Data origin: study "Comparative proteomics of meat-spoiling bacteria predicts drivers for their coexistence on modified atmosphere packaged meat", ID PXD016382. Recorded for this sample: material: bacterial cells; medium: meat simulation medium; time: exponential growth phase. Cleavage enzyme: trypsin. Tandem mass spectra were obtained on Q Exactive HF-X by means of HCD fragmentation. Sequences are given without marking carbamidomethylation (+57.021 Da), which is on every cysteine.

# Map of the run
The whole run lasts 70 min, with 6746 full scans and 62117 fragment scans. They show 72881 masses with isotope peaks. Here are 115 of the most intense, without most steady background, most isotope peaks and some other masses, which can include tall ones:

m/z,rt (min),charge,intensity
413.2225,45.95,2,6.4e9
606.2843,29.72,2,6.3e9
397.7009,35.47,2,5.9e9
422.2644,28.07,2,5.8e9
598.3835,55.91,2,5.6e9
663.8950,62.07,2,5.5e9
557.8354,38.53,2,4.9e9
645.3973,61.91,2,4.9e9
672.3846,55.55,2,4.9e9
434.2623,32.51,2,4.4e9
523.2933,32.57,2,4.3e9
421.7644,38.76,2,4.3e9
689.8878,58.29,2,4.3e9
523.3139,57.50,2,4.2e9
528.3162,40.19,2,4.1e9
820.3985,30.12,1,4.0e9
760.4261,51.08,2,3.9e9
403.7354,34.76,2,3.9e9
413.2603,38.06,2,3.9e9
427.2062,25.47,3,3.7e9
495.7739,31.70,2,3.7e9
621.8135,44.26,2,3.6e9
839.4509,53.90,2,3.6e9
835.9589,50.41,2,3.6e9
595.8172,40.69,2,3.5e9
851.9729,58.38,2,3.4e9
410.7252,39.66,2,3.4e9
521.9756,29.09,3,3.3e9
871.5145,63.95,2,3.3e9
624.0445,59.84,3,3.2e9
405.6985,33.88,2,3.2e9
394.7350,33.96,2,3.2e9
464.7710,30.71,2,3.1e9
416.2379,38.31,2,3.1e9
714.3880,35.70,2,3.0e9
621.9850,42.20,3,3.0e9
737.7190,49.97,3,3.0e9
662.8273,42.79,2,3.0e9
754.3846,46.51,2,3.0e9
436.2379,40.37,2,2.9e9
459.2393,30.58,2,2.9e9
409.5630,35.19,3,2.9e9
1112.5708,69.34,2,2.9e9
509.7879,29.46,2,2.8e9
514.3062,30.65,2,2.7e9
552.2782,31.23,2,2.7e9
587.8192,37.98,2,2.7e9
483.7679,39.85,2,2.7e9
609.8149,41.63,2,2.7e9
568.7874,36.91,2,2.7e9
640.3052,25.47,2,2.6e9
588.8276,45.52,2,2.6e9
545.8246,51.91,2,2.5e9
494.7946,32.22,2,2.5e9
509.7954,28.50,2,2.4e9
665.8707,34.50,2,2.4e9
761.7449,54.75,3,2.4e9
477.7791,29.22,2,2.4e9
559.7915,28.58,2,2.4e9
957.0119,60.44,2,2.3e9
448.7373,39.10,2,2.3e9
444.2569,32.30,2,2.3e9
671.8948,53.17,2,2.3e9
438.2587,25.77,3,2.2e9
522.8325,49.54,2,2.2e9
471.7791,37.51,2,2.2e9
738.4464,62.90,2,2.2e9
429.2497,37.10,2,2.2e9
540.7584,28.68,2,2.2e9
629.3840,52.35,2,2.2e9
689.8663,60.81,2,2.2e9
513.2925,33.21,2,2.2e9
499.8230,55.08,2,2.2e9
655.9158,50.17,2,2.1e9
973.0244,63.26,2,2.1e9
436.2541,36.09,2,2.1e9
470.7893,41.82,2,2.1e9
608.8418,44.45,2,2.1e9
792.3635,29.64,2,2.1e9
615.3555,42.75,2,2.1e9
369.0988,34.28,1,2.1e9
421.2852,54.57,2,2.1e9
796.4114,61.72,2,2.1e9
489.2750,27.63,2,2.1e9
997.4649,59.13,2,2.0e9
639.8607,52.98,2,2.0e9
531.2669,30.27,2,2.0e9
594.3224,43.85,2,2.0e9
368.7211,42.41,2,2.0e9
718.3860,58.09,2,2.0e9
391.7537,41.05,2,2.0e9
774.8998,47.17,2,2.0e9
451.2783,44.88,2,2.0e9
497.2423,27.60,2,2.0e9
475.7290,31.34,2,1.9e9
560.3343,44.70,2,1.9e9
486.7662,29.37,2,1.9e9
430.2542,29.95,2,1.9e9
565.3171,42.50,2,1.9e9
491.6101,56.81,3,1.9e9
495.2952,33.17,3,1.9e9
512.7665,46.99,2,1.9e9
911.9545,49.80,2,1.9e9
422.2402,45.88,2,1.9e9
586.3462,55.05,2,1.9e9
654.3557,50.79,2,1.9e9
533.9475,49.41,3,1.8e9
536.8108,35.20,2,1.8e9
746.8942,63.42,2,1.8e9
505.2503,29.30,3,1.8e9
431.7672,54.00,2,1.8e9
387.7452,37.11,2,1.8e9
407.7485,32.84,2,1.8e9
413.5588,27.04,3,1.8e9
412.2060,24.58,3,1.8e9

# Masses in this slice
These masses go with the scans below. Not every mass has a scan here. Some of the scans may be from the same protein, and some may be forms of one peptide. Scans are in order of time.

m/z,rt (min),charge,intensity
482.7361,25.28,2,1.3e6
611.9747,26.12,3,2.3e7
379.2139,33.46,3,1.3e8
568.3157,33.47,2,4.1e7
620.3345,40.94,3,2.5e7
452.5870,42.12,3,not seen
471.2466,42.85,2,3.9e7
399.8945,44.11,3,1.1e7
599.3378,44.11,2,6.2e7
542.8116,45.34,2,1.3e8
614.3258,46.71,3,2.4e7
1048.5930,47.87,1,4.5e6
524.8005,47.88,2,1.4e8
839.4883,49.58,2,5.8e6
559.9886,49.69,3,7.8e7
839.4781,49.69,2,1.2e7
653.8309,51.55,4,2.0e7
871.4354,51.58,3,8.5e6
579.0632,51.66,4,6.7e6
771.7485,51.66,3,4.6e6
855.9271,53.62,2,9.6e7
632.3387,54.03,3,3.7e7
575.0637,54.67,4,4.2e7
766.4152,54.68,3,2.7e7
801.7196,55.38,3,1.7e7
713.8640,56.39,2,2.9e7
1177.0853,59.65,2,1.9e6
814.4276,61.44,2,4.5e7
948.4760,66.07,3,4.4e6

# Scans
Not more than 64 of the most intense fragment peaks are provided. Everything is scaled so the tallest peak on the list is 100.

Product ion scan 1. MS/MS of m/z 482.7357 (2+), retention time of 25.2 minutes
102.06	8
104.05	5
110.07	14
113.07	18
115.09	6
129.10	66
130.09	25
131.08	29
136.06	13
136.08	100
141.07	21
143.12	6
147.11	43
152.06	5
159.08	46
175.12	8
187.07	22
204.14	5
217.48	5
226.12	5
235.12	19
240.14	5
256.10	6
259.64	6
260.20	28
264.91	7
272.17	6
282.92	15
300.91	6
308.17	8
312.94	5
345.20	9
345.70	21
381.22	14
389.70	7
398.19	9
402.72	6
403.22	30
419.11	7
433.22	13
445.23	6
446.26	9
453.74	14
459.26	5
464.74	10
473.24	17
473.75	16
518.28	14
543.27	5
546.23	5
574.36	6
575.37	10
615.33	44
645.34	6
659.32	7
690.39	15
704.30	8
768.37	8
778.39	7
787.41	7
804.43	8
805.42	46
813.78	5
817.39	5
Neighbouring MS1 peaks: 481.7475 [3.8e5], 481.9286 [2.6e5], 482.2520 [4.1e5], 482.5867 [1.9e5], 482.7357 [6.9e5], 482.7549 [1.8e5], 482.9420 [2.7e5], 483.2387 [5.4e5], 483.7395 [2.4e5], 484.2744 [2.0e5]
Proposed peptides:
1. GEYPHYAK 0.99
Peak annotations: 102.06 -> imm E, 110.07 -> imm H, 129.10 -> y1-H2O+, 130.09 -> y1-NH3+, 136.08 -> imm Y, 147.11 -> y1+, 159.08 -> a2+, 187.07 -> b2+, 259.64 -> y4++, 308.17 -> y5++, 381.22 -> y3+, 389.70 -> y6++, 398.19 -> internal YPH, 445.23 -> y7-H2O++, 518.28 -> y4+, 615.33 -> y5+, 778.39 -> y6+

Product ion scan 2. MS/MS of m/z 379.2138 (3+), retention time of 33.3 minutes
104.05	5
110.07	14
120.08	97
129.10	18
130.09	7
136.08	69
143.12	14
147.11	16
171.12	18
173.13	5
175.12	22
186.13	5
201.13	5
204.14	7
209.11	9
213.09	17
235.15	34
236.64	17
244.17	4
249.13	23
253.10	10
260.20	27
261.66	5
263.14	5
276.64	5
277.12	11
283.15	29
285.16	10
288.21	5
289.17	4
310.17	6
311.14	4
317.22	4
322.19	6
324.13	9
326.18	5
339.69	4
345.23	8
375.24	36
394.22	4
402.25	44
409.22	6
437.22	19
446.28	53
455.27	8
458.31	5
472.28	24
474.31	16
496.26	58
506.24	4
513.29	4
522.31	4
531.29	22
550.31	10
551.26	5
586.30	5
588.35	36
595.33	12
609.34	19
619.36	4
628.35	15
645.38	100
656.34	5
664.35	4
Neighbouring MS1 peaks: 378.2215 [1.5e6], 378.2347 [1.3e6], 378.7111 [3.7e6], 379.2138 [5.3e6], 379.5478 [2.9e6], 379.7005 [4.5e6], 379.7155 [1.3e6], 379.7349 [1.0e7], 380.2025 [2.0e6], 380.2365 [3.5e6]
Proposed peptides:
1. IAHDLNPDLK 0.90
Peak annotations: 110.07 -> imm H, 129.10 -> y1-H2O+, 130.09 -> y1-NH3+, 147.11 -> y1+, 236.64 -> y4++, 260.20 -> y2+, 322.19 -> b3+, 409.22 -> a4+, 437.22 -> b4+, 472.28 -> y4+, 522.31 -> a5+, 550.31 -> b5+, 664.35 -> b6+

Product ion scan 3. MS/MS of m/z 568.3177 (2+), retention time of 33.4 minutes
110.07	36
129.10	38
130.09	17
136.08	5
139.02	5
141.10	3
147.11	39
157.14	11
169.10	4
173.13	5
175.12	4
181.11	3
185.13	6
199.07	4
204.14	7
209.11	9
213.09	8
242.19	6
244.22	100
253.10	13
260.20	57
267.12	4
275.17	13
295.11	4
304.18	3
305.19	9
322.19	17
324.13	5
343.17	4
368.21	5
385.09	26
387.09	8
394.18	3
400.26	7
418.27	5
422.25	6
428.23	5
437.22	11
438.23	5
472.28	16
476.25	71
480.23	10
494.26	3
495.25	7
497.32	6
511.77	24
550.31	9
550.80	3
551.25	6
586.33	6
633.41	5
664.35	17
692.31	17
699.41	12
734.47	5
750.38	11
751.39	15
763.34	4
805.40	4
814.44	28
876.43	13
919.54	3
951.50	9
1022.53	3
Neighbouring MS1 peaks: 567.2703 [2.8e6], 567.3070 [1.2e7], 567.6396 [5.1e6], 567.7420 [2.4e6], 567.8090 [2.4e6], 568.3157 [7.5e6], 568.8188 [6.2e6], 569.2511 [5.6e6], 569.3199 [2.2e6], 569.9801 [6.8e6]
Same neutral mass as scan 2, in a different charge state and at about the same time. Recurring here: scan 2's b3+, b4+, b5+, b6+, y1+, y2+ and y4+.
Proposed peptides:
1. IAHDLNPDLK 0.99
Peak annotations: 110.07 -> imm H, 129.10 -> y1-H2O+, 130.09 -> y1-NH3+, 147.11 -> y1+, 157.14 -> a2+, 181.11 -> internal AH-CO, 185.13 -> b2+, 209.11 -> internal AH, 213.09 -> internal PD, 242.19 -> y2-H2O+, 253.10 -> internal HD, 260.20 -> y2+, 304.18 -> b3-H2O+, 322.19 -> b3+, 324.13 -> internal AHD, 343.17 -> internal DLN, 437.22 -> b4+, 472.28 -> y4+, 476.25 -> y8++, 480.23 -> internal HDLN, 511.77 -> y9++, 550.31 -> b5+, 586.33 -> y5+, 664.35 -> b6+, 699.41 -> y6+, 814.44 -> y7+, 876.43 -> b8+, 951.50 -> y8+, 1022.53 -> y9+

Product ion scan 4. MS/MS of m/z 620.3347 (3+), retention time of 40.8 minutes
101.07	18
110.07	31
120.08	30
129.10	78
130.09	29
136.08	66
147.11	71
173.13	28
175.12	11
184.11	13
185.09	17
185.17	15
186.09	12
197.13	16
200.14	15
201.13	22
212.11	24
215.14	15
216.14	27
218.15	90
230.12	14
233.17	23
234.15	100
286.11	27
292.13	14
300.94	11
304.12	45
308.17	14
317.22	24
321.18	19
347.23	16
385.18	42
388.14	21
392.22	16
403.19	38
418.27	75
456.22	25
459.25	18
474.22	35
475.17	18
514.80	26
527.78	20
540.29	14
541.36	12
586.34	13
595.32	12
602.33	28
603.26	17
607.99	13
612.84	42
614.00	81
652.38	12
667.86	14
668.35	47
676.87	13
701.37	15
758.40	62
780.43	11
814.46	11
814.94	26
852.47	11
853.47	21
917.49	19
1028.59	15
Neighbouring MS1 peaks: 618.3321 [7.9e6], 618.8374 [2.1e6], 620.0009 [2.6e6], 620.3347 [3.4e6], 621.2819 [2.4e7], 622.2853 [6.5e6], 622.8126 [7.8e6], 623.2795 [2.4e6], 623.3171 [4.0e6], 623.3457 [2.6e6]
Proposed peptides:
1. QTIYQGLHHQFLASSK picked at isotope +1 0.99
Peak annotations: 101.07 -> a1+, 110.07 -> imm H, 120.08 -> imm F, 129.10 -> y1-H2O+, 130.09 -> y1-NH3+, 136.08 -> imm Y, 147.11 -> y1+, 186.09 -> internal QG, 197.13 -> internal TI-H2O, 212.11 -> b2-H2O+, 215.14 -> internal TI, 216.14 -> y2-H2O+, 230.12 -> b2+, 234.15 -> y2+, 292.13 -> internal YQ, 321.18 -> y3+, 392.22 -> y4+, 403.19 -> internal HHQ, 459.25 -> y8++, 527.78 -> y9++, 612.84 -> y11++, 614.00 -> p-H2O+++, 652.38 -> y6+, 667.86 -> y12-H2O++, 668.35 -> y12-NH3++, 676.87 -> y12++, 758.40 -> y13++, 780.43 -> y7+, 814.94 -> y14++, 917.49 -> y8+

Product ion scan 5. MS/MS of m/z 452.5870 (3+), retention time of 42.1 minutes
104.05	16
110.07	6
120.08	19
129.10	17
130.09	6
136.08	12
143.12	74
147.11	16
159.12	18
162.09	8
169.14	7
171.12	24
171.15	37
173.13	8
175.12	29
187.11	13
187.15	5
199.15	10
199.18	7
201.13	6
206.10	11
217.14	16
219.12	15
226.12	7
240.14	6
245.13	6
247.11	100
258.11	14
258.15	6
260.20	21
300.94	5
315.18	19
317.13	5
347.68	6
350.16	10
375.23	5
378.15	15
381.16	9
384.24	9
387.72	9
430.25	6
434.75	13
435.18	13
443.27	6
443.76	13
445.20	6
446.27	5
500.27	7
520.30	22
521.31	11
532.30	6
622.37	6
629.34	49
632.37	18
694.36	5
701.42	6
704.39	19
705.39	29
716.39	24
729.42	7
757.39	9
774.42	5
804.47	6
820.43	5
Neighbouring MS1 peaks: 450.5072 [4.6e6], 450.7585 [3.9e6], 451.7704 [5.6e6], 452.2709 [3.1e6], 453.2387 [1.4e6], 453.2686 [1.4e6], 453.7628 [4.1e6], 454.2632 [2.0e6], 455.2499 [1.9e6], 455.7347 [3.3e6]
Proposed peptides:
1. GLSVADALPGGKDR 0.90
Peak annotations: 143.12 -> a2+, 171.12 -> b2+, 175.12 -> y1+, 240.14 -> b3-H2O+, 258.11 -> internal ADA, 258.15 -> b3+, 315.18 -> y6++, 500.27 -> y10++, 532.30 -> y5+, 629.34 -> y6+

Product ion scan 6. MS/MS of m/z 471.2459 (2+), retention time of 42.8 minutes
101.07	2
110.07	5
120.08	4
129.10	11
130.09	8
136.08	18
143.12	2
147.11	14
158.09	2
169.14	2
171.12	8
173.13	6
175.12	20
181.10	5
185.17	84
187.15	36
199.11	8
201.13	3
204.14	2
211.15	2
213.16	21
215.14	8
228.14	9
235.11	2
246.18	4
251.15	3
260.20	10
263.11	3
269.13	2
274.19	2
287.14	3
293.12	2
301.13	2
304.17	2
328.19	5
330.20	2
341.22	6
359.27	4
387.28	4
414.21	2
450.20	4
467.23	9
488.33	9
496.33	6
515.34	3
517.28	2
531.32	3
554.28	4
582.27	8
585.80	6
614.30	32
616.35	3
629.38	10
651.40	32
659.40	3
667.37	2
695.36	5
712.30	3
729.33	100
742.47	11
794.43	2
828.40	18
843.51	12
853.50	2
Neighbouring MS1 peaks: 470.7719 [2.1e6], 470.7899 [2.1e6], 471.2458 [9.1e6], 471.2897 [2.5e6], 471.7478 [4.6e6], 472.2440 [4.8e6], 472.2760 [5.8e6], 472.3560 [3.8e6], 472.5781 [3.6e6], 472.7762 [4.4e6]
Proposed peptides:
1. LVDFYER 0.99
Peak annotations: 120.08 -> imm F, 136.08 -> imm Y, 158.09 -> y1-NH3+, 175.12 -> y1+, 185.17 -> a2+, 213.16 -> b2+, 235.11 -> internal DF-CO, 263.11 -> internal DF, 287.14 -> y2-NH3+, 293.12 -> internal YE, 304.17 -> y2+, 328.19 -> b3+, 450.20 -> y3-NH3+, 467.23 -> y3+, 614.30 -> y4+, 712.30 -> y5-NH3+, 729.33 -> y5+, 828.40 -> y6+
Looks chimeric with: PTINQLVR, 2+, precursor 470.79. Ions: 199.11 -> b2+, 274.19 -> y2+, 387.28 -> y3+, 515.34 -> y4+, 629.38 -> y5+, 742.47 -> y6+, 843.51 -> y7+

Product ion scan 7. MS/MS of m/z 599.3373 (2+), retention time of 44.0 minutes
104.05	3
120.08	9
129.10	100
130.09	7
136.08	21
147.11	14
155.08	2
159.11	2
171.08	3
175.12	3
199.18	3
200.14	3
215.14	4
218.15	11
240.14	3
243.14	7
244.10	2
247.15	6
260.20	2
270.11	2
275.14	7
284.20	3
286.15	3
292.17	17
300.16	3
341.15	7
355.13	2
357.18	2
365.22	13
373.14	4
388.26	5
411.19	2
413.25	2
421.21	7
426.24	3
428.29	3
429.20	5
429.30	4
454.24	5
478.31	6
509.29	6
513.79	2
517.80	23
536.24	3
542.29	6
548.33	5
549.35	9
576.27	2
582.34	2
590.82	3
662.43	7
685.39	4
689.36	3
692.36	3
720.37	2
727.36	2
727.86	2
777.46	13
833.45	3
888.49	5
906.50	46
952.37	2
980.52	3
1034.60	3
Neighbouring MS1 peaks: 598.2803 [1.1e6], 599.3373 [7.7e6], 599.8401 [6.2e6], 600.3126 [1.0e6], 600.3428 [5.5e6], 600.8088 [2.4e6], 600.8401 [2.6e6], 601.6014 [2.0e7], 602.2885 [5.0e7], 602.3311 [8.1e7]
Proposed peptides:
1. YKEDIALFAK 0.99
Peak annotations: 120.08 -> imm F, 129.10 -> y1-H2O+, 130.09 -> y1-NH3+, 136.08 -> imm Y, 147.11 -> y1+, 200.14 -> y2-H2O+, 218.15 -> y2+, 275.14 -> b2-NH3+, 292.17 -> b2+, 300.16 -> internal DIA, 365.22 -> y3+, 413.25 -> internal DIAL, 421.21 -> b3+, 429.20 -> internal EDIA, 478.31 -> y4+, 509.29 -> y9-NH3++, 517.80 -> y9++, 536.24 -> b4+, 549.35 -> y5+, 590.82 -> p-NH3++, 662.43 -> y6+, 720.37 -> b6+, 777.46 -> y7+, 833.45 -> b7+, 888.49 -> y8-H2O+, 906.50 -> y8+, 980.52 -> b8+, 1034.60 -> y9+

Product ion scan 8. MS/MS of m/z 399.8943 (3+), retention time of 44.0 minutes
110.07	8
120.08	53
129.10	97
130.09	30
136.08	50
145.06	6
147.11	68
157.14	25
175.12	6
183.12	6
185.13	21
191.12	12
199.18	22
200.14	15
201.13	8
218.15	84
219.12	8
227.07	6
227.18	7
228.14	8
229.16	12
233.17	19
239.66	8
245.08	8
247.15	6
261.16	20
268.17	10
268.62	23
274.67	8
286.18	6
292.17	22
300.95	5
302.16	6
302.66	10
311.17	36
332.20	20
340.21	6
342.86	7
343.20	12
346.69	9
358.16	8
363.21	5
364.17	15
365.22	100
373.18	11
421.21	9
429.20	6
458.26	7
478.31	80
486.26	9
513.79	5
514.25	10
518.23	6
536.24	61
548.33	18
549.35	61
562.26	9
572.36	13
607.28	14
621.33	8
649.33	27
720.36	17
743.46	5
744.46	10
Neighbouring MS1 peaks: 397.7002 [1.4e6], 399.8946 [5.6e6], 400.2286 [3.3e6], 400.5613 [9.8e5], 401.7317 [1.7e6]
The same neutral mass as scan 7, in a different charge state and at about the same time. The peaks in common include scan 7's b3+, b4+, b6+, y1+, y2+, y3+, y4+ and y5+.
Proposed peptides:
1. YKEDIALFAK 0.99
Peak annotations: 120.08 -> imm F, 129.10 -> y1-H2O+, 130.09 -> y1-NH3+, 136.08 -> imm Y, 147.11 -> y1+, 157.14 -> internal IA-CO, 183.12 -> y3++, 185.13 -> internal IA, 191.12 -> internal FA-CO, 200.14 -> y2-H2O+, 201.13 -> y2-NH3+, 218.15 -> y2+, 219.12 -> internal FA, 227.07 -> internal ED-H2O, 233.17 -> internal LF-CO, 239.66 -> y4++, 245.08 -> internal ED, 261.16 -> internal LF, 268.62 -> b4++, 292.17 -> b2+, 332.20 -> internal ALF, 358.16 -> internal EDI, 365.22 -> y3+, 373.18 -> internal KED, 421.21 -> b3+, 429.20 -> internal EDIA, 478.31 -> y4+, 486.26 -> internal KEDI, 518.23 -> b4-H2O+, 536.24 -> b4+, 549.35 -> y5+, 621.33 -> a5+, 649.33 -> b5+, 720.36 -> b6+

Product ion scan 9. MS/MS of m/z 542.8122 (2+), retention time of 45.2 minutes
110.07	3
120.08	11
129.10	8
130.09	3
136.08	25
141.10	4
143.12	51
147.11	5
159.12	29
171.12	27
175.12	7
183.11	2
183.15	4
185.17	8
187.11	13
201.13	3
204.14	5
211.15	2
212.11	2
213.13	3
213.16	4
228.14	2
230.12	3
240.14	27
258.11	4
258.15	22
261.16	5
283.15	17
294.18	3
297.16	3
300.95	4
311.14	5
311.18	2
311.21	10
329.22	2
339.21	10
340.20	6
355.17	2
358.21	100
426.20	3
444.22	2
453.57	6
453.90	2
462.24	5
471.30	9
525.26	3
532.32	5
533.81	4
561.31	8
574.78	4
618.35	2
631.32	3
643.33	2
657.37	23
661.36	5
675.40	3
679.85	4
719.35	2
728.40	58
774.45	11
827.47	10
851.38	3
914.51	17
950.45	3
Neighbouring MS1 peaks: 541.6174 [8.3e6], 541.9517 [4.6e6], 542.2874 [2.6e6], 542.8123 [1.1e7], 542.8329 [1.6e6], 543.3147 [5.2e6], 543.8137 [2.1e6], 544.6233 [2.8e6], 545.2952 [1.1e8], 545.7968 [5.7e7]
Against scan 5, the neutral mass is about 271.13 Da lighter. Shared peaks include that scan's b2+ and b3+. Moved by the same mass: that scan's y5+ to 261.16 (y3+ here), y6+ to 358.21 (y4+ here).
Proposed peptides:
1. GLSVADALPGGK 0.99
Peak annotations: 129.10 -> y1-H2O+, 130.09 -> y1-NH3+, 143.12 -> a2+, 147.11 -> y1+, 171.12 -> b2+, 183.11 -> internal LS-H2O, 183.15 -> internal LP-CO, 187.11 -> y2-NH3+, 201.13 -> internal LS, 204.14 -> y2+, 211.15 -> internal LP, 212.11 -> internal PGG, 240.14 -> b3-H2O+, 258.11 -> internal ADA, 258.15 -> b3+, 261.16 -> y3+, 339.21 -> b4-H2O+, 340.20 -> y4-H2O+, 358.21 -> y4+, 471.30 -> y5+, 533.81 -> p-H2O++, 657.37 -> y7+, 728.40 -> y8+, 827.47 -> y9+, 914.51 -> y10+

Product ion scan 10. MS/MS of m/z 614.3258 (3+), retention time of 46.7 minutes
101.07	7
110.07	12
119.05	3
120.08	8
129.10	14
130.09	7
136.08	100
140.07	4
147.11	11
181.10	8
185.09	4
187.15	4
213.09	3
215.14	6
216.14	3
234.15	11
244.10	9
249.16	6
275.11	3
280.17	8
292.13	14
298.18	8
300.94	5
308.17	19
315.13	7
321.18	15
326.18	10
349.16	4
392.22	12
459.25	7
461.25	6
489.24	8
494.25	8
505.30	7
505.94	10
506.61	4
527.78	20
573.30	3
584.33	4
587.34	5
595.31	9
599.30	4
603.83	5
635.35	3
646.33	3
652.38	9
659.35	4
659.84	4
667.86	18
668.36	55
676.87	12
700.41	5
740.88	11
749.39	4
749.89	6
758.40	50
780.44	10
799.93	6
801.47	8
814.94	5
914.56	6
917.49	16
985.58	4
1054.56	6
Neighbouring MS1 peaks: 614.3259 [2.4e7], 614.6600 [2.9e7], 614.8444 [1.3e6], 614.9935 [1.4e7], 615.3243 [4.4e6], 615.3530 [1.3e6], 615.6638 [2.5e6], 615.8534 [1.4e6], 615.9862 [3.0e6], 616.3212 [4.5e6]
Proposed peptides:
1. (-17.03)-QTIYQGLHHQFLASSK 0.99
Peak annotations: 101.07 -> imm Q, 110.07 -> imm H, 120.08 -> imm F, 129.10 -> y1-H2O+, 130.09 -> y1-NH3+, 136.08 -> imm Y, 147.11 -> y1+, 185.09 -> a2+, 187.15 -> internal TI-CO, 213.09 -> b2+, 215.14 -> internal TI, 216.14 -> y2-H2O+, 234.15 -> y2+, 292.13 -> internal YQ, 298.18 -> a3+, 308.17 -> b3-H2O+, 321.18 -> y3+, 326.18 -> b3+, 349.16 -> internal YQG, 392.22 -> y4+, 459.25 -> y8++, 461.25 -> a4+, 489.24 -> b4+, 505.30 -> y5+, 505.94 -> y13+++, 527.78 -> y9++, 584.33 -> y10++, 603.83 -> y11-H2O++, 635.35 -> y6-NH3+, 652.38 -> y6+, 667.86 -> y12-H2O++, 668.36 -> y12-NH3++, 676.87 -> y12++, 749.39 -> y13-H2O++, 749.89 -> y13-NH3++, 758.40 -> y13++, 780.44 -> y7+, 814.94 -> y14++, 917.49 -> y8+, 1054.56 -> y9+
Looks chimeric with: NEALTILNNAR, 2+, precursor 614.85. Ions: 244.10 -> b2+, 315.13 -> b3+, 587.34 -> y5+, 801.47 -> y7+, 914.56 -> y8+

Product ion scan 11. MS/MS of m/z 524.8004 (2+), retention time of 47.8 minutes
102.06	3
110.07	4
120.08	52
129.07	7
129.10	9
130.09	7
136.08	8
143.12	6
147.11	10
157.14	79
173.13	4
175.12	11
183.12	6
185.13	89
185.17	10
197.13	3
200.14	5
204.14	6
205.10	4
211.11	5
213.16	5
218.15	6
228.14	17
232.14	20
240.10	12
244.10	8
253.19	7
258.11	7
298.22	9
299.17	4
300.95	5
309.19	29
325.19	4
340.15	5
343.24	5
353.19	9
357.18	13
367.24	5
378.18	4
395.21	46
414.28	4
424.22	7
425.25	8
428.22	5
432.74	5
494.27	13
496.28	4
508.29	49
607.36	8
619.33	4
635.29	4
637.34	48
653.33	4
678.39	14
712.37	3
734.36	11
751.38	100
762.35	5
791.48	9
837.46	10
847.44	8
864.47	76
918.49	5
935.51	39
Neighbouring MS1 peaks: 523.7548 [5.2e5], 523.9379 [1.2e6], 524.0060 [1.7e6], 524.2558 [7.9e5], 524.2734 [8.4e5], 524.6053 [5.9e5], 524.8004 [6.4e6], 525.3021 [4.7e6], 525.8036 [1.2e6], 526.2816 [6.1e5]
Proposed peptides:
1. LALNELYGR 0.99
Peak annotations: 102.06 -> imm E, 136.08 -> imm Y, 157.14 -> a2+, 175.12 -> y1+, 185.13 -> b2+, 200.14 -> internal LN-CO, 228.14 -> internal LN, 232.14 -> y2+, 244.10 -> internal NE, 298.22 -> b3+, 299.17 -> internal ALN, 357.18 -> internal LNE, 378.18 -> y3-NH3+, 395.21 -> y3+, 424.22 -> y7-NH3++, 428.22 -> internal ALNE, 432.74 -> y7++, 508.29 -> y4+, 619.33 -> y5-H2O+, 637.34 -> y5+, 734.36 -> y6-NH3+, 751.38 -> y6+, 847.44 -> y7-NH3+, 864.47 -> y7+, 918.49 -> y8-NH3+, 935.51 -> y8+
Looks chimeric with: EQIAIFEAK, 2+, precursor 524.80. Ions: 147.11 -> y1+, 218.15 -> y2+, 258.11 -> b2+, 494.27 -> y4+, 607.36 -> y5+, 678.39 -> y6+, 791.48 -> y7+

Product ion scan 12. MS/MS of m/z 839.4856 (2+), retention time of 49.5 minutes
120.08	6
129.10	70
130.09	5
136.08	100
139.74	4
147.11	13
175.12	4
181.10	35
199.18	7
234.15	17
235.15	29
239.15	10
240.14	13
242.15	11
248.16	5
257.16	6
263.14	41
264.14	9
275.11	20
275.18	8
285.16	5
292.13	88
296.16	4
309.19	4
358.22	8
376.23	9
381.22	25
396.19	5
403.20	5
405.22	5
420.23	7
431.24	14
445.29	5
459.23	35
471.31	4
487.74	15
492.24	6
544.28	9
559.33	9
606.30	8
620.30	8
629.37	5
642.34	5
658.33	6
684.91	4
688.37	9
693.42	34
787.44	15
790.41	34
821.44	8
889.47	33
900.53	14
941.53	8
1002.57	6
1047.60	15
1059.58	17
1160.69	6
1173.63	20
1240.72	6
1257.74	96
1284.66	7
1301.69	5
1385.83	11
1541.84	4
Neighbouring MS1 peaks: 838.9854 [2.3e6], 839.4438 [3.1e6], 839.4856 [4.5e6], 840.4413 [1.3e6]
Proposed peptides:
1. YQKPLFIVENGLGAK picked at isotope +1 0.99
Peak annotations: 120.08 -> imm F, 129.10 -> y1-H2O+, 130.09 -> y1-NH3+, 136.08 -> imm Y, 147.11 -> y1+, 242.15 -> internal LGA, 257.16 -> y3-H2O+, 275.11 -> b2-NH3+, 275.18 -> y3+, 285.16 -> internal NGL, 292.13 -> b2+, 358.22 -> internal PLF, 403.20 -> b3-NH3+, 420.23 -> b3+, 445.29 -> y5+, 471.31 -> internal PLFI, 559.33 -> y6+, 629.37 -> y12++, 684.91 -> y13-NH3++, 688.37 -> y7+, 693.42 -> y13++, 787.44 -> y8+, 900.53 -> y9+, 1047.60 -> y10+, 1160.69 -> y11+, 1240.72 -> y12-NH3+, 1257.74 -> y12+, 1385.83 -> y13+

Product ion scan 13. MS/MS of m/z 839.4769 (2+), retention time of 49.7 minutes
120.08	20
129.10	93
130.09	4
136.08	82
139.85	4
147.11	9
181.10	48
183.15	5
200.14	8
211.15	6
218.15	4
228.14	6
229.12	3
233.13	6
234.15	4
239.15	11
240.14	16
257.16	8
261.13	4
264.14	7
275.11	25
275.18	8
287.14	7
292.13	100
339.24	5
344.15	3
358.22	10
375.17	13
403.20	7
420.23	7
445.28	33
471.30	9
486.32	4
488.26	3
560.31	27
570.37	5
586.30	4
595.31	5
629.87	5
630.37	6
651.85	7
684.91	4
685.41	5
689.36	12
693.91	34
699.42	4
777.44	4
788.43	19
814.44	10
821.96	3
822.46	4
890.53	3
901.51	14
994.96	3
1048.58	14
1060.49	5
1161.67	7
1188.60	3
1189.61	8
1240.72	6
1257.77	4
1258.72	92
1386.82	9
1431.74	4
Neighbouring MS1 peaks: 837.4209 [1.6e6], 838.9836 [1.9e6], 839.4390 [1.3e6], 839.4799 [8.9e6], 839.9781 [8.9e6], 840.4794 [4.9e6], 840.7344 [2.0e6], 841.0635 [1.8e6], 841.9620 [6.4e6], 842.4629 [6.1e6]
Proposed peptides:
1. YQKPLFIVEN(+0.98)GLGAK 0.99
Peak annotations: 120.08 -> imm F, 129.10 -> y1-H2O+, 130.09 -> y1-NH3+, 136.08 -> imm Y, 147.11 -> y1+, 183.15 -> internal PL-CO, 200.14 -> y2-H2O+, 211.15 -> internal PL, 218.15 -> y2+, 228.14 -> internal GLG, 229.12 -> internal VE, 257.16 -> y3-H2O+, 264.14 -> a2+, 275.11 -> b2-NH3+, 275.18 -> y3+, 292.13 -> b2+, 339.24 -> internal KPL, 344.15 -> internal VEN(+0.98), 358.22 -> internal PLF, 403.20 -> b3-NH3+, 420.23 -> b3+, 445.28 -> y5+, 471.30 -> internal PLFI, 486.32 -> internal KPLF, 560.31 -> y6+, 570.37 -> internal PLFIV, 629.87 -> y12++, 630.37 -> b5+, 684.91 -> y13-H2O++, 685.41 -> y13-H2O++ isotope, 689.36 -> y7+, 693.91 -> y13++, 699.42 -> internal PLFIVE, 777.44 -> b6+, 788.43 -> y8+, 890.53 -> b7+, 901.51 -> y9+, 1048.58 -> y10+, 1161.67 -> y11+, 1240.72 -> y12-H2O+, 1258.72 -> y12+, 1386.82 -> y13+

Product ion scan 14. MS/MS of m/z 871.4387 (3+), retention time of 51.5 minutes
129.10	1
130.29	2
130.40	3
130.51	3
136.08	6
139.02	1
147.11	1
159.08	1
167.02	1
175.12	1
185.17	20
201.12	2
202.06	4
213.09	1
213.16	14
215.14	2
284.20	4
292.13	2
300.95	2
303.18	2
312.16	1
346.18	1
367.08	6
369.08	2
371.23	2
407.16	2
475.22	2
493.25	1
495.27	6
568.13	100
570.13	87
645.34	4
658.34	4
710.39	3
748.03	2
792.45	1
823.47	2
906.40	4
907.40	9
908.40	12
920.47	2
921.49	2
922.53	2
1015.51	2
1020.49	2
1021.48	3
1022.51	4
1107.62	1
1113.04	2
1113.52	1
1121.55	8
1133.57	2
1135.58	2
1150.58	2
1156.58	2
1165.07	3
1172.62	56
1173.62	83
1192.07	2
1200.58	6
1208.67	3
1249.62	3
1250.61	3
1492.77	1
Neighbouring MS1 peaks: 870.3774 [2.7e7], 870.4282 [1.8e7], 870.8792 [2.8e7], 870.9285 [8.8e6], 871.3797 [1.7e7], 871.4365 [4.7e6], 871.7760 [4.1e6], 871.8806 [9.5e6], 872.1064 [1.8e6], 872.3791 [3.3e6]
Proposed peptides:
1. IVASPDFNFELDESKYVYPNHK 0.90
Peak annotations: 129.10 -> y1-H2O+, 136.08 -> imm Y, 147.11 -> y1+, 185.17 -> a2+, 213.16 -> b2+, 284.20 -> b3+, 371.23 -> b4+, 495.27 -> y4+, 658.34 -> y5+, 920.47 -> y7+, 1015.51 -> y16++, 1113.04 -> y18-NH3++, 1121.55 -> y18++, 1135.58 -> y9+, 1165.07 -> b20++, 1192.07 -> y20-NH3++, 1200.58 -> y20++, 1492.77 -> y12+

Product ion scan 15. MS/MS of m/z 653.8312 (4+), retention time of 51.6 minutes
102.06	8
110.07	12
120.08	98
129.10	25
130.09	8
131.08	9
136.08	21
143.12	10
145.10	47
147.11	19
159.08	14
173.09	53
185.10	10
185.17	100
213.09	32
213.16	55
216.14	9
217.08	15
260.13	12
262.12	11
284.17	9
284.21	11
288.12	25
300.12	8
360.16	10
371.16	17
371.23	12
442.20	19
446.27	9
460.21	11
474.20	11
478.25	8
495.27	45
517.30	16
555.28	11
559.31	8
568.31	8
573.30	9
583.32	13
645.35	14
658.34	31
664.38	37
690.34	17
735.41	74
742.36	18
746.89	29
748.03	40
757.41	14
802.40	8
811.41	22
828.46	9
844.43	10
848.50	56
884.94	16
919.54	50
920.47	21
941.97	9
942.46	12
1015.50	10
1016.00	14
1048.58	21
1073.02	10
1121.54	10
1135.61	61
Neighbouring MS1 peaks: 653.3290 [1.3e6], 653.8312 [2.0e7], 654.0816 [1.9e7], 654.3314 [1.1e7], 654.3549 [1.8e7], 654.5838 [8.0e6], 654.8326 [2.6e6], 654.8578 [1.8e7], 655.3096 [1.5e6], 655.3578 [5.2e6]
Same neutral mass as scan 14, at another charge and at about the same time. Shared peaks include that scan's b2+, b4+, y1+, y4+, y5+, y7+, y16++ and y18++.
Proposed peptides:
1. IVASPDFNFELDESKYVYPNHK 0.99
Peak annotations: 102.06 -> imm E, 110.07 -> imm H, 120.08 -> imm F, 129.10 -> y1-H2O+, 130.09 -> y1-NH3+, 131.08 -> internal AS-CO, 136.08 -> imm Y, 147.11 -> y1+, 159.08 -> internal AS, 185.10 -> internal SP, 185.17 -> a2+, 213.09 -> internal PD, 213.16 -> b2+, 216.14 -> internal SK, 217.08 -> internal ES, 262.12 -> internal FN, 300.12 -> internal SPD, 360.16 -> internal PDF, 371.16 -> internal ASPD, 371.23 -> b4+, 474.20 -> internal PDFN, 478.25 -> y4-NH3+, 495.27 -> y4+, 559.31 -> y9-H2O++, 568.31 -> y9++, 583.32 -> b6+, 658.34 -> y5+, 690.34 -> y11++, 746.89 -> y12++, 748.03 -> y18+++, 757.41 -> y6+, 802.40 -> y13-H2O++, 811.41 -> y13++, 844.43 -> b8+, 884.94 -> y14++, 920.47 -> y7+, 941.97 -> y15++, 942.46 -> y15++ isotope, 1015.50 -> y16++, 1016.00 -> y16++ isotope, 1073.02 -> y17++, 1121.54 -> y18++, 1135.61 -> y9+
Looks chimeric with: TASEALAFAEAVK, 2+, precursor 654.35. Ions: 173.09 -> b2+, 260.13 -> b3+, 446.27 -> y4+, 460.21 -> b5+, 517.30 -> y5+, 573.30 -> b6+, 664.38 -> y6+, 735.41 -> y7+, 848.50 -> y8+, 919.54 -> y9+, 1048.58 -> y10+

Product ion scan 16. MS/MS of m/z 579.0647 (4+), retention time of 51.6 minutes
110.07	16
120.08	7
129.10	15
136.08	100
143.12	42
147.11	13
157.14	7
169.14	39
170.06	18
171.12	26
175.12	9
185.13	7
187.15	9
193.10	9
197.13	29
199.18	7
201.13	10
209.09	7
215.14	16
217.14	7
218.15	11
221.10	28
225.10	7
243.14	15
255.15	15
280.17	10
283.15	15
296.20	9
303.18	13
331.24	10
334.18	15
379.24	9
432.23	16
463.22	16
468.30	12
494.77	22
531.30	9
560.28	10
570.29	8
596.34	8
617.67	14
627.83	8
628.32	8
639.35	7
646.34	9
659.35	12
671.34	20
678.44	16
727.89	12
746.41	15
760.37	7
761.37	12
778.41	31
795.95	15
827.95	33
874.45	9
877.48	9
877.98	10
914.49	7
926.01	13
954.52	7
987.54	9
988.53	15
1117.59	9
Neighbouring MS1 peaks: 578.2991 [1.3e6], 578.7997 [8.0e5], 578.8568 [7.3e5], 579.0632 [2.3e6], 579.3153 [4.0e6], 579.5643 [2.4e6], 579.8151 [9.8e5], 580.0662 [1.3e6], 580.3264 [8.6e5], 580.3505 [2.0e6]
Proposed peptides:
1. YGIEPVVTISHYEM(+15.99)PLHLAK 0.99
Peak annotations: 110.07 -> imm H, 129.10 -> y1-H2O+, 136.08 -> imm Y, 143.12 -> internal GI-CO, 147.11 -> y1+, 157.14 -> internal LA-CO, 169.14 -> internal PV-CO, 171.12 -> internal GI, 185.13 -> internal LA, 187.15 -> internal TI-CO, 193.10 -> a2+, 197.13 -> internal PV, 201.13 -> y2-NH3+, 215.14 -> internal TI, 218.15 -> y2+, 221.10 -> b2+, 225.10 -> internal SH, 243.14 -> internal IE, 296.20 -> internal PVV, 331.24 -> y3+, 334.18 -> b3+, 463.22 -> b4+, 468.30 -> y4+, 560.28 -> b5+, 617.67 -> y16+++, 627.83 -> y10++, 628.32 -> y10++ isotope, 639.35 -> y11-CH4SO++, 659.35 -> b6+, 671.34 -> y11++, 678.44 -> y6+, 727.89 -> y12++, 746.41 -> y13-CH4SO++, 778.41 -> y13++, 795.95 -> y14-CH4SO++, 827.95 -> y14++, 877.48 -> y15++, 926.01 -> y16++, 954.52 -> y8+, 1117.59 -> y9+

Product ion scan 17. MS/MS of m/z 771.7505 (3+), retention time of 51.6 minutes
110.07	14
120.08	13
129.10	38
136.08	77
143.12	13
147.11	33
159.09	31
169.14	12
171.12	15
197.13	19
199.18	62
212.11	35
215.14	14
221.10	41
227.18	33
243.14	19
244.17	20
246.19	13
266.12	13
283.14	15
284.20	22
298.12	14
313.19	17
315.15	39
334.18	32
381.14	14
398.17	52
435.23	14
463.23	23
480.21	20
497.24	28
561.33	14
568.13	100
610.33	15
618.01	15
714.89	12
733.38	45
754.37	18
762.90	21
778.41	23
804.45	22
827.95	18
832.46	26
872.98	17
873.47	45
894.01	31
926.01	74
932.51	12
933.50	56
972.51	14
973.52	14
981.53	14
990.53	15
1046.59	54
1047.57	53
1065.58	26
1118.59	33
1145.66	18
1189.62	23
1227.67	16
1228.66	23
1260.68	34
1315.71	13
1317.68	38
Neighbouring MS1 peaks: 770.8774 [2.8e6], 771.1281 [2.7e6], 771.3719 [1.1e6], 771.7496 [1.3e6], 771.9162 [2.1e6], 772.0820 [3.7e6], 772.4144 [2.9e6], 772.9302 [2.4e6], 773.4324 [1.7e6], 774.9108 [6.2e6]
The same neutral mass as scan 16, in a different charge state and at about the same time. The peaks in common include scan 16's b2+, b3+, b4+, y1+, y13++, y14++ and y16++.
Proposed peptides:
1. YGIEPVVTISHYEM(+15.99)PLHLAK 0.90
Peak annotations: 110.07 -> imm H, 129.10 -> y1-H2O+, 136.08 -> imm Y, 147.11 -> y1+, 221.10 -> b2+, 334.18 -> b3+, 435.23 -> a4+, 463.23 -> b4+, 778.41 -> y13++, 827.95 -> y14++, 894.01 -> y16-CH4SO++, 926.01 -> y16++, 981.53 -> y17-H2O++, 990.53 -> y17++

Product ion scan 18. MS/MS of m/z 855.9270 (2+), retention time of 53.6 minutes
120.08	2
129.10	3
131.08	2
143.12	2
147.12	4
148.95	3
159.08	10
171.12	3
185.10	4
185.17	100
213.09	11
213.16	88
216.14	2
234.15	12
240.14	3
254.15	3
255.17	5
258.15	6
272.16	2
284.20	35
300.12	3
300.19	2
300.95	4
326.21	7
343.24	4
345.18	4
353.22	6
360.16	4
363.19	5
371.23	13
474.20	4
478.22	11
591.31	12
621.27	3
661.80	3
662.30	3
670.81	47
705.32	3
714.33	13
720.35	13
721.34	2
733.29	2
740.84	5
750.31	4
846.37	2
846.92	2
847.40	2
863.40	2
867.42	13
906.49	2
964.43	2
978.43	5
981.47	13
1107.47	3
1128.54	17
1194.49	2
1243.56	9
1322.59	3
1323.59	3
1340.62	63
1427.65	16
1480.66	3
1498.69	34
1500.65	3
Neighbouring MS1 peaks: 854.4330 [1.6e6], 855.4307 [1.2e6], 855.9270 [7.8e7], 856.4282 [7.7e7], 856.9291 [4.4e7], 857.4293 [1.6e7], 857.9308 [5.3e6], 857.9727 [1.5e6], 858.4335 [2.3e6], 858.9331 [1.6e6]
Against scan 14, this peptide measures about 901.45 Da lighter. Recurring here: that scan's b2+, b3+, b4+ and y1+. Moved by the same mass, divided by the ion's charge: that scan's y12+ to 591.31 (y5+ here), y18++ to 670.81 (y11++ here).
Proposed peptides:
1. IVASPDFNFELDESK 0.99
Peak annotations: 120.08 -> imm F, 129.10 -> y1-H2O+, 131.08 -> internal AS-CO, 143.12 -> internal VA-CO, 147.12 -> y1+, 159.08 -> internal AS, 171.12 -> internal VA, 185.10 -> internal SP, 185.17 -> a2+, 213.09 -> internal PD, 213.16 -> b2+, 216.14 -> y2-H2O+, 234.15 -> y2+, 240.14 -> internal VAS-H2O, 258.15 -> internal VAS, 284.20 -> b3+, 300.12 -> internal SPD, 343.24 -> a4+, 345.18 -> y3-H2O+, 353.22 -> b4-H2O+, 360.16 -> internal PDF, 363.19 -> y3+, 371.23 -> b4+, 474.20 -> internal PDFN, 478.22 -> y4+, 591.31 -> y5+, 621.27 -> internal PDFNF, 661.80 -> y11-H2O++, 662.30 -> y11-NH3++, 670.81 -> y11++, 705.32 -> y12-H2O++, 714.33 -> y12++, 720.35 -> y6+, 740.84 -> y13-H2O++, 846.92 -> p-H2O++, 847.40 -> p-NH3++, 867.42 -> y7+, 964.43 -> y8-NH3+, 981.47 -> y8+, 1128.54 -> y9+, 1243.56 -> y10+, 1323.59 -> y11-NH3+, 1340.62 -> y11+, 1427.65 -> y12+, 1498.69 -> y13+

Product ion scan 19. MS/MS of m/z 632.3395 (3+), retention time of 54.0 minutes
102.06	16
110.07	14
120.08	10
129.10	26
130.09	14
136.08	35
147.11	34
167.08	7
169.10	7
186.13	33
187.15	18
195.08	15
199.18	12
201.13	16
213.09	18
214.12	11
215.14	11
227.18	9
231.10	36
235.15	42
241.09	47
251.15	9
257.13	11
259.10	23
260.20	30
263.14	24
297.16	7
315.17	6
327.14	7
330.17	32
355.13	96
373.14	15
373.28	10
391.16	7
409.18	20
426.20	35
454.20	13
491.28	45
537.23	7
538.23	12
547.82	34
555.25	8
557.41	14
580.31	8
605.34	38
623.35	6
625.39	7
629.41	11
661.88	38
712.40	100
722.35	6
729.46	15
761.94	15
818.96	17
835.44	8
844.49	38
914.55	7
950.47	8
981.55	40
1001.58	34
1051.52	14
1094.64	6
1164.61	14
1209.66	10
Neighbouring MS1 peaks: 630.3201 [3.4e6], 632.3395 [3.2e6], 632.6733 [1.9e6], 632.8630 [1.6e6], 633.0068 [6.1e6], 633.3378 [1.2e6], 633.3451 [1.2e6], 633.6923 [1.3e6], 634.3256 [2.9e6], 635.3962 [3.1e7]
Proposed peptides:
1. EENVTLDIHDGDLALLK 0.99
Peak annotations: 102.06 -> a1+, 110.07 -> imm H, 129.10 -> y1-H2O+, 130.09 -> y1-NH3+, 147.11 -> y1+, 186.13 -> internal NV-CO, 187.15 -> y3++, 199.18 -> internal LL-CO, 201.13 -> internal VT, 214.12 -> internal NV, 215.14 -> internal TL, 227.18 -> internal LL, 231.10 -> a2+, 241.09 -> b2-H2O+, 251.15 -> internal IH, 259.10 -> b2+, 260.20 -> y2+, 297.16 -> internal NVT-H2O, 315.17 -> internal NVT, 330.17 -> internal TLD, 355.13 -> b3-H2O+, 373.14 -> b3+, 373.28 -> y3+, 454.20 -> b4-H2O+, 491.28 -> y9++, 547.82 -> y10++, 555.25 -> b5-H2O+, 557.41 -> y5+, 605.34 -> y11++, 661.88 -> y12++, 712.40 -> y13++, 729.46 -> y7+, 761.94 -> y14++, 818.96 -> y15++, 844.49 -> y8+, 981.55 -> y9+, 1051.52 -> b9+, 1094.64 -> y10+, 1209.66 -> y11+

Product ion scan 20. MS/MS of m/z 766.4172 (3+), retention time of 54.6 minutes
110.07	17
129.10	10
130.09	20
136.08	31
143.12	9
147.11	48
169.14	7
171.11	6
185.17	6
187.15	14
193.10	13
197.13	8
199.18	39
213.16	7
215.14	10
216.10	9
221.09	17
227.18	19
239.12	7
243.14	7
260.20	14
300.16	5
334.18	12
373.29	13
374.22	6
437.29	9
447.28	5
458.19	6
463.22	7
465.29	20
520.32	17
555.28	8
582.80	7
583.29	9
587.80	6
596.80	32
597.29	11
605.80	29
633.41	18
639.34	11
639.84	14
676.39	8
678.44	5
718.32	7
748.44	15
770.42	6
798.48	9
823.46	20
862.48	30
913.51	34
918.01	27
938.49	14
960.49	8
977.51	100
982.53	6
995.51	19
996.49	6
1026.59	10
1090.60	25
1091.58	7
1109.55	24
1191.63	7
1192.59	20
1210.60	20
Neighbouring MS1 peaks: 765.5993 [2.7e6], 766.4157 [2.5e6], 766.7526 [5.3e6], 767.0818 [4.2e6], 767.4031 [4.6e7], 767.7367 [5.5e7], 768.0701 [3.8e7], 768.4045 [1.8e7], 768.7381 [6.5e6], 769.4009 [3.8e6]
Against scan 17, the neutral mass is about 16.00 Da lighter. Shared peaks include scan 17's b2+, b3+, b4+ and y1+. Moved by the same mass, divided by the ion's charge: that scan's y13++ to 770.42, y16++ to 918.01, y17++ to 982.53.
Proposed peptides:
1. YGIEPVVTISHYEMPLHLAK 0.90
Peak annotations: 110.07 -> imm H, 129.10 -> y1-H2O+, 130.09 -> y1-NH3+, 136.08 -> imm Y, 147.11 -> y1+, 193.10 -> a2+, 221.09 -> b2+, 300.16 -> internal GIE, 334.18 -> b3+, 463.22 -> b4+, 678.44 -> y6+, 770.42 -> y13++, 918.01 -> y16++, 982.53 -> y17++
Looks chimeric with: IITHPNFNGNTLDNDIM(+15.99)LIK, 3+, precursor 767.07. Ions: 227.18 -> b2+, 260.20 -> y2+, 373.29 -> y3+, 465.29 -> b4+, 520.32 -> y4+, 633.41 -> y5+, 676.39 -> b6+, 748.44 -> y6+, 823.46 -> b7+, 862.48 -> y7+, 977.51 -> y8+, 1090.60 -> y9+

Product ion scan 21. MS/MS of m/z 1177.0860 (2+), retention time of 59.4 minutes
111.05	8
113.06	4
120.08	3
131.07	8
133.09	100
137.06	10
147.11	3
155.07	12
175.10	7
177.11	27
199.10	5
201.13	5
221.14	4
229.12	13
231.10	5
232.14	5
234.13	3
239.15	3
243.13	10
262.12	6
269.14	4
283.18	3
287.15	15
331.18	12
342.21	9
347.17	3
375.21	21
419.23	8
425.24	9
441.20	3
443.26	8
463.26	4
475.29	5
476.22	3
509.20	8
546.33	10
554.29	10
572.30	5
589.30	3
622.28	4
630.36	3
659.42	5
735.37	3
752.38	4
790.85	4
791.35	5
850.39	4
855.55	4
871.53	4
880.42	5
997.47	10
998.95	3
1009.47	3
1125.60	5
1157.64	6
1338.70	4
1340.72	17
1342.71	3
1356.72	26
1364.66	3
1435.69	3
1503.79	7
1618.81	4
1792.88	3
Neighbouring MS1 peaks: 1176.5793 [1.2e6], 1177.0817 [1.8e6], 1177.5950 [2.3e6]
Proposed peptides:
1. NFLWGGATAANQLEGAYLEDGR 0.90
Peak annotations: 120.08 -> imm F, 232.14 -> y2+, 234.13 -> a2+, 262.12 -> b2+, 347.17 -> y3+, 375.21 -> b3+, 476.22 -> y4+, 589.30 -> y5+, 880.42 -> y8+, 1009.47 -> y9+, 1364.66 -> y12+, 1435.69 -> y13+, 1792.88 -> y18+

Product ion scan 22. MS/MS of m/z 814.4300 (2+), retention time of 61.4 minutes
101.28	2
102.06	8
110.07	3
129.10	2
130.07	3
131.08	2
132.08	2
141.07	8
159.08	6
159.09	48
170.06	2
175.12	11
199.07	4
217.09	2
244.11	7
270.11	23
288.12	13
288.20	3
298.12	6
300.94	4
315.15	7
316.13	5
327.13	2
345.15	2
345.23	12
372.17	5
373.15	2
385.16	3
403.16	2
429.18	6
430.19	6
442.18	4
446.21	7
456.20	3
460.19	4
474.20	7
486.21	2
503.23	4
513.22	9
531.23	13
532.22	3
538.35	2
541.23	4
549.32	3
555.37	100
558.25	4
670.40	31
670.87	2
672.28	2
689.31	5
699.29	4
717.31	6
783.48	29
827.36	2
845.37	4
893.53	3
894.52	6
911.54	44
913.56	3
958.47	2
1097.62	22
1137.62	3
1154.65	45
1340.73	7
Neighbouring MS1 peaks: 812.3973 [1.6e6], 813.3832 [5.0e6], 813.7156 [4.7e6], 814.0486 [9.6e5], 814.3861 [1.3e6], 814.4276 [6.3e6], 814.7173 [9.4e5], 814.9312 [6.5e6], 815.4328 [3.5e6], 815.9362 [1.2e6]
Proposed peptides:
1. ASEWGWQIDPLGLR 0.99
Peak annotations: 102.06 -> imm E, 131.08 -> a2+, 141.07 -> b2-H2O+, 159.08 -> b2+, 159.09 -> imm W, 175.12 -> y1+, 199.07 -> internal SE-H2O, 217.09 -> internal SE, 244.11 -> internal WG, 270.11 -> b3-H2O+, 288.12 -> b3+, 288.20 -> y2+, 298.12 -> internal EW-H2O, 315.15 -> internal WQ, 316.13 -> internal EW, 345.23 -> y3+, 372.17 -> internal GWQ, 403.16 -> internal SEW, 430.19 -> internal WGW, 446.21 -> a4+, 456.20 -> b4-H2O+, 460.19 -> internal SEWG, 474.20 -> b4+, 503.23 -> a5+, 513.22 -> b5-H2O+, 531.23 -> b5+, 538.35 -> y5-NH3+, 549.32 -> y9++, 555.37 -> y5+, 558.25 -> internal WGWQ, 670.40 -> y6+, 670.87 -> y11++, 689.31 -> a6+, 699.29 -> b6-H2O+, 717.31 -> b6+, 783.48 -> y7+, 827.36 -> b7-H2O+, 845.37 -> b7+, 893.53 -> y8-H2O+, 894.52 -> y8-NH3+, 911.54 -> y8+, 1097.62 -> y9+, 1137.62 -> y10-NH3+, 1154.65 -> y10+, 1340.73 -> y11+

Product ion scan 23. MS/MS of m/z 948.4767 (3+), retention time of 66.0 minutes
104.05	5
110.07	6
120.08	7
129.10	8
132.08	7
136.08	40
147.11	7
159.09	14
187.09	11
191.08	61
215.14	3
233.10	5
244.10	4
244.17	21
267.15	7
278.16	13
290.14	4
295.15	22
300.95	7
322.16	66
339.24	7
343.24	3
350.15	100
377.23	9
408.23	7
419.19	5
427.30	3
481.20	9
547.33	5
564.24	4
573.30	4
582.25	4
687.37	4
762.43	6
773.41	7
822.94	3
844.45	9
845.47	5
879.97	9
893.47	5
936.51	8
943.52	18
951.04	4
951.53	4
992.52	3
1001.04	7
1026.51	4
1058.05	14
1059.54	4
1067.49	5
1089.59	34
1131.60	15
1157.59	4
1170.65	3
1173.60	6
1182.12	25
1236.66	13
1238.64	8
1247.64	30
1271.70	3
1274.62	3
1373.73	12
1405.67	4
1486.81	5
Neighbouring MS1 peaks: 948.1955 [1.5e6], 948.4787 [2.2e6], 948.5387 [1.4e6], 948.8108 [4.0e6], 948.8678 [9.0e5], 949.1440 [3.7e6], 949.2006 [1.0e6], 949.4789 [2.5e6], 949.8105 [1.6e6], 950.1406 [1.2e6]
Proposed peptides:
1. YWMTFNEINSALHFPVMSQGLVMK 0.99
Peak annotations: 104.05 -> imm M, 110.07 -> imm H, 120.08 -> imm F, 129.10 -> y1-H2O+, 136.08 -> imm Y, 147.11 -> y1+, 159.09 -> imm W, 233.10 -> internal MT, 244.10 -> internal NE, 278.16 -> y2+, 322.16 -> a2+, 350.15 -> b2+, 377.23 -> y3+, 481.20 -> b3+, 547.33 -> y5+, 564.24 -> b4-H2O+, 582.25 -> b4+, 687.37 -> y12++, 762.43 -> y7+, 822.94 -> y15++, 879.97 -> y16++, 893.47 -> y8+, 936.51 -> y17++, 1001.04 -> y18++, 1058.05 -> y19++, 1067.49 -> b8-H2O+, 1089.59 -> y10+, 1131.60 -> y20++, 1173.60 -> y21-NH3++, 1182.12 -> y21++, 1236.66 -> y11+, 1238.64 -> y22-H2O++, 1247.64 -> y22++, 1274.62 -> b22-H2O++, 1373.73 -> y12+, 1486.81 -> y13+

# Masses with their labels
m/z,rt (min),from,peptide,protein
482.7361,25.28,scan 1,GEYPHYAK,6-phospho-beta-glucosidase (A0A2R7ZZ76)
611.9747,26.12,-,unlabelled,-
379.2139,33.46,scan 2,IAHDLNPDLK,6-phospho-beta-glucosidase (A0A2R7ZZ76)
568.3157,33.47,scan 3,IAHDLNPDLK,6-phospho-beta-glucosidase (A0A2R7ZZ76)
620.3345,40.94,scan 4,QTIYQGLHHQFLASSK picked at isotope +1,6-phospho-beta-glucosidase (A0A2R7ZZ76)
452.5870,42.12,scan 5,GLSVADALPGGKDR,6-phospho-beta-glucosidase (A0A2R7ZZ76)
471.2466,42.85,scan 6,LVDFYER,6-phospho-beta-glucosidase (A0A2R7ZZ76)
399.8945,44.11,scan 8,YKEDIALFAK,6-phospho-beta-glucosidase (A0A2R7ZZ76)
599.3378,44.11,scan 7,YKEDIALFAK,6-phospho-beta-glucosidase (A0A2R7ZZ76)
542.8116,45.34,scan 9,GLSVADALPGGK,6-phospho-beta-glucosidase (A0A2R7ZZ76)
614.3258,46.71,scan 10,(-17.03)-QTIYQGLHHQFLASSK,6-phospho-beta-glucosidase (A0A2R7ZZ76)
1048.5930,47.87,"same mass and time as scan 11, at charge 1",LALNELYGR,6-phospho-beta-glucosidase (A0A2R7ZZ76)
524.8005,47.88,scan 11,LALNELYGR,6-phospho-beta-glucosidase (A0A2R7ZZ76)
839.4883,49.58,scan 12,YQKPLFIVENGLGAK picked at isotope +1,6-phospho-beta-glucosidase (A0A2R7ZZ76)
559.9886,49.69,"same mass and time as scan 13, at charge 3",YQKPLFIVEN(+0.98)GLGAK,6-phospho-beta-glucosidase (A0A2R7ZZ76)
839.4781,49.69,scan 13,YQKPLFIVEN(+0.98)GLGAK,6-phospho-beta-glucosidase (A0A2R7ZZ76)
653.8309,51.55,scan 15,IVASPDFNFELDESKYVYPNHK,6-phospho-beta-glucosidase (A0A2R7ZZ76)
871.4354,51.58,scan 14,IVASPDFNFELDESKYVYPNHK,6-phospho-beta-glucosidase (A0A2R7ZZ76)
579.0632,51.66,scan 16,YGIEPVVTISHYEM(+15.99)PLHLAK,6-phospho-beta-glucosidase (A0A2R7ZZ76)
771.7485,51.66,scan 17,YGIEPVVTISHYEM(+15.99)PLHLAK,6-phospho-beta-glucosidase (A0A2R7ZZ76)
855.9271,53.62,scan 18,IVASPDFNFELDESK,6-phospho-beta-glucosidase (A0A2R7ZZ76)
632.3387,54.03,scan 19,EENVTLDIHDGDLALLK,6-phospho-beta-glucosidase (A0A2R7ZZ76)
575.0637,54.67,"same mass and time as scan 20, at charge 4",YGIEPVVTISHYEMPLHLAK,6-phospho-beta-glucosidase (A0A2R7ZZ76)
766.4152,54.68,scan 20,YGIEPVVTISHYEMPLHLAK,6-phospho-beta-glucosidase (A0A2R7ZZ76)
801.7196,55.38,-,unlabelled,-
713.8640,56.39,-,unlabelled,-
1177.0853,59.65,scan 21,NFLWGGATAANQLEGAYLEDGR,6-phospho-beta-glucosidase (A0A2R7ZZ76)
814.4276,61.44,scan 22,ASEWGWQIDPLGLR,6-phospho-beta-glucosidase (A0A2R7ZZ76)
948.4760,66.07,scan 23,YWMTFNEINSALHFPVMSQGLVMK,6-phospho-beta-glucosidase (A0A2R7ZZ76)

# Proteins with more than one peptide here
- Scans 1, 2, 3, 4, 5, 6, 7, 8, 9, 10, 11, 12, 13, 14, 15, 16, 17, 18, 19, 20, 21, 22 and 23: 16 peptides of 6-phospho-beta-glucosidase (CKN69_08430, A0A2R7ZZ76). These scans cover residues 11-46, 49-70, 78-87, 129-148, 158-164, 179-202, 209-224, 228-237, 278-285, 290-306 and 348-385 of its 481 residues.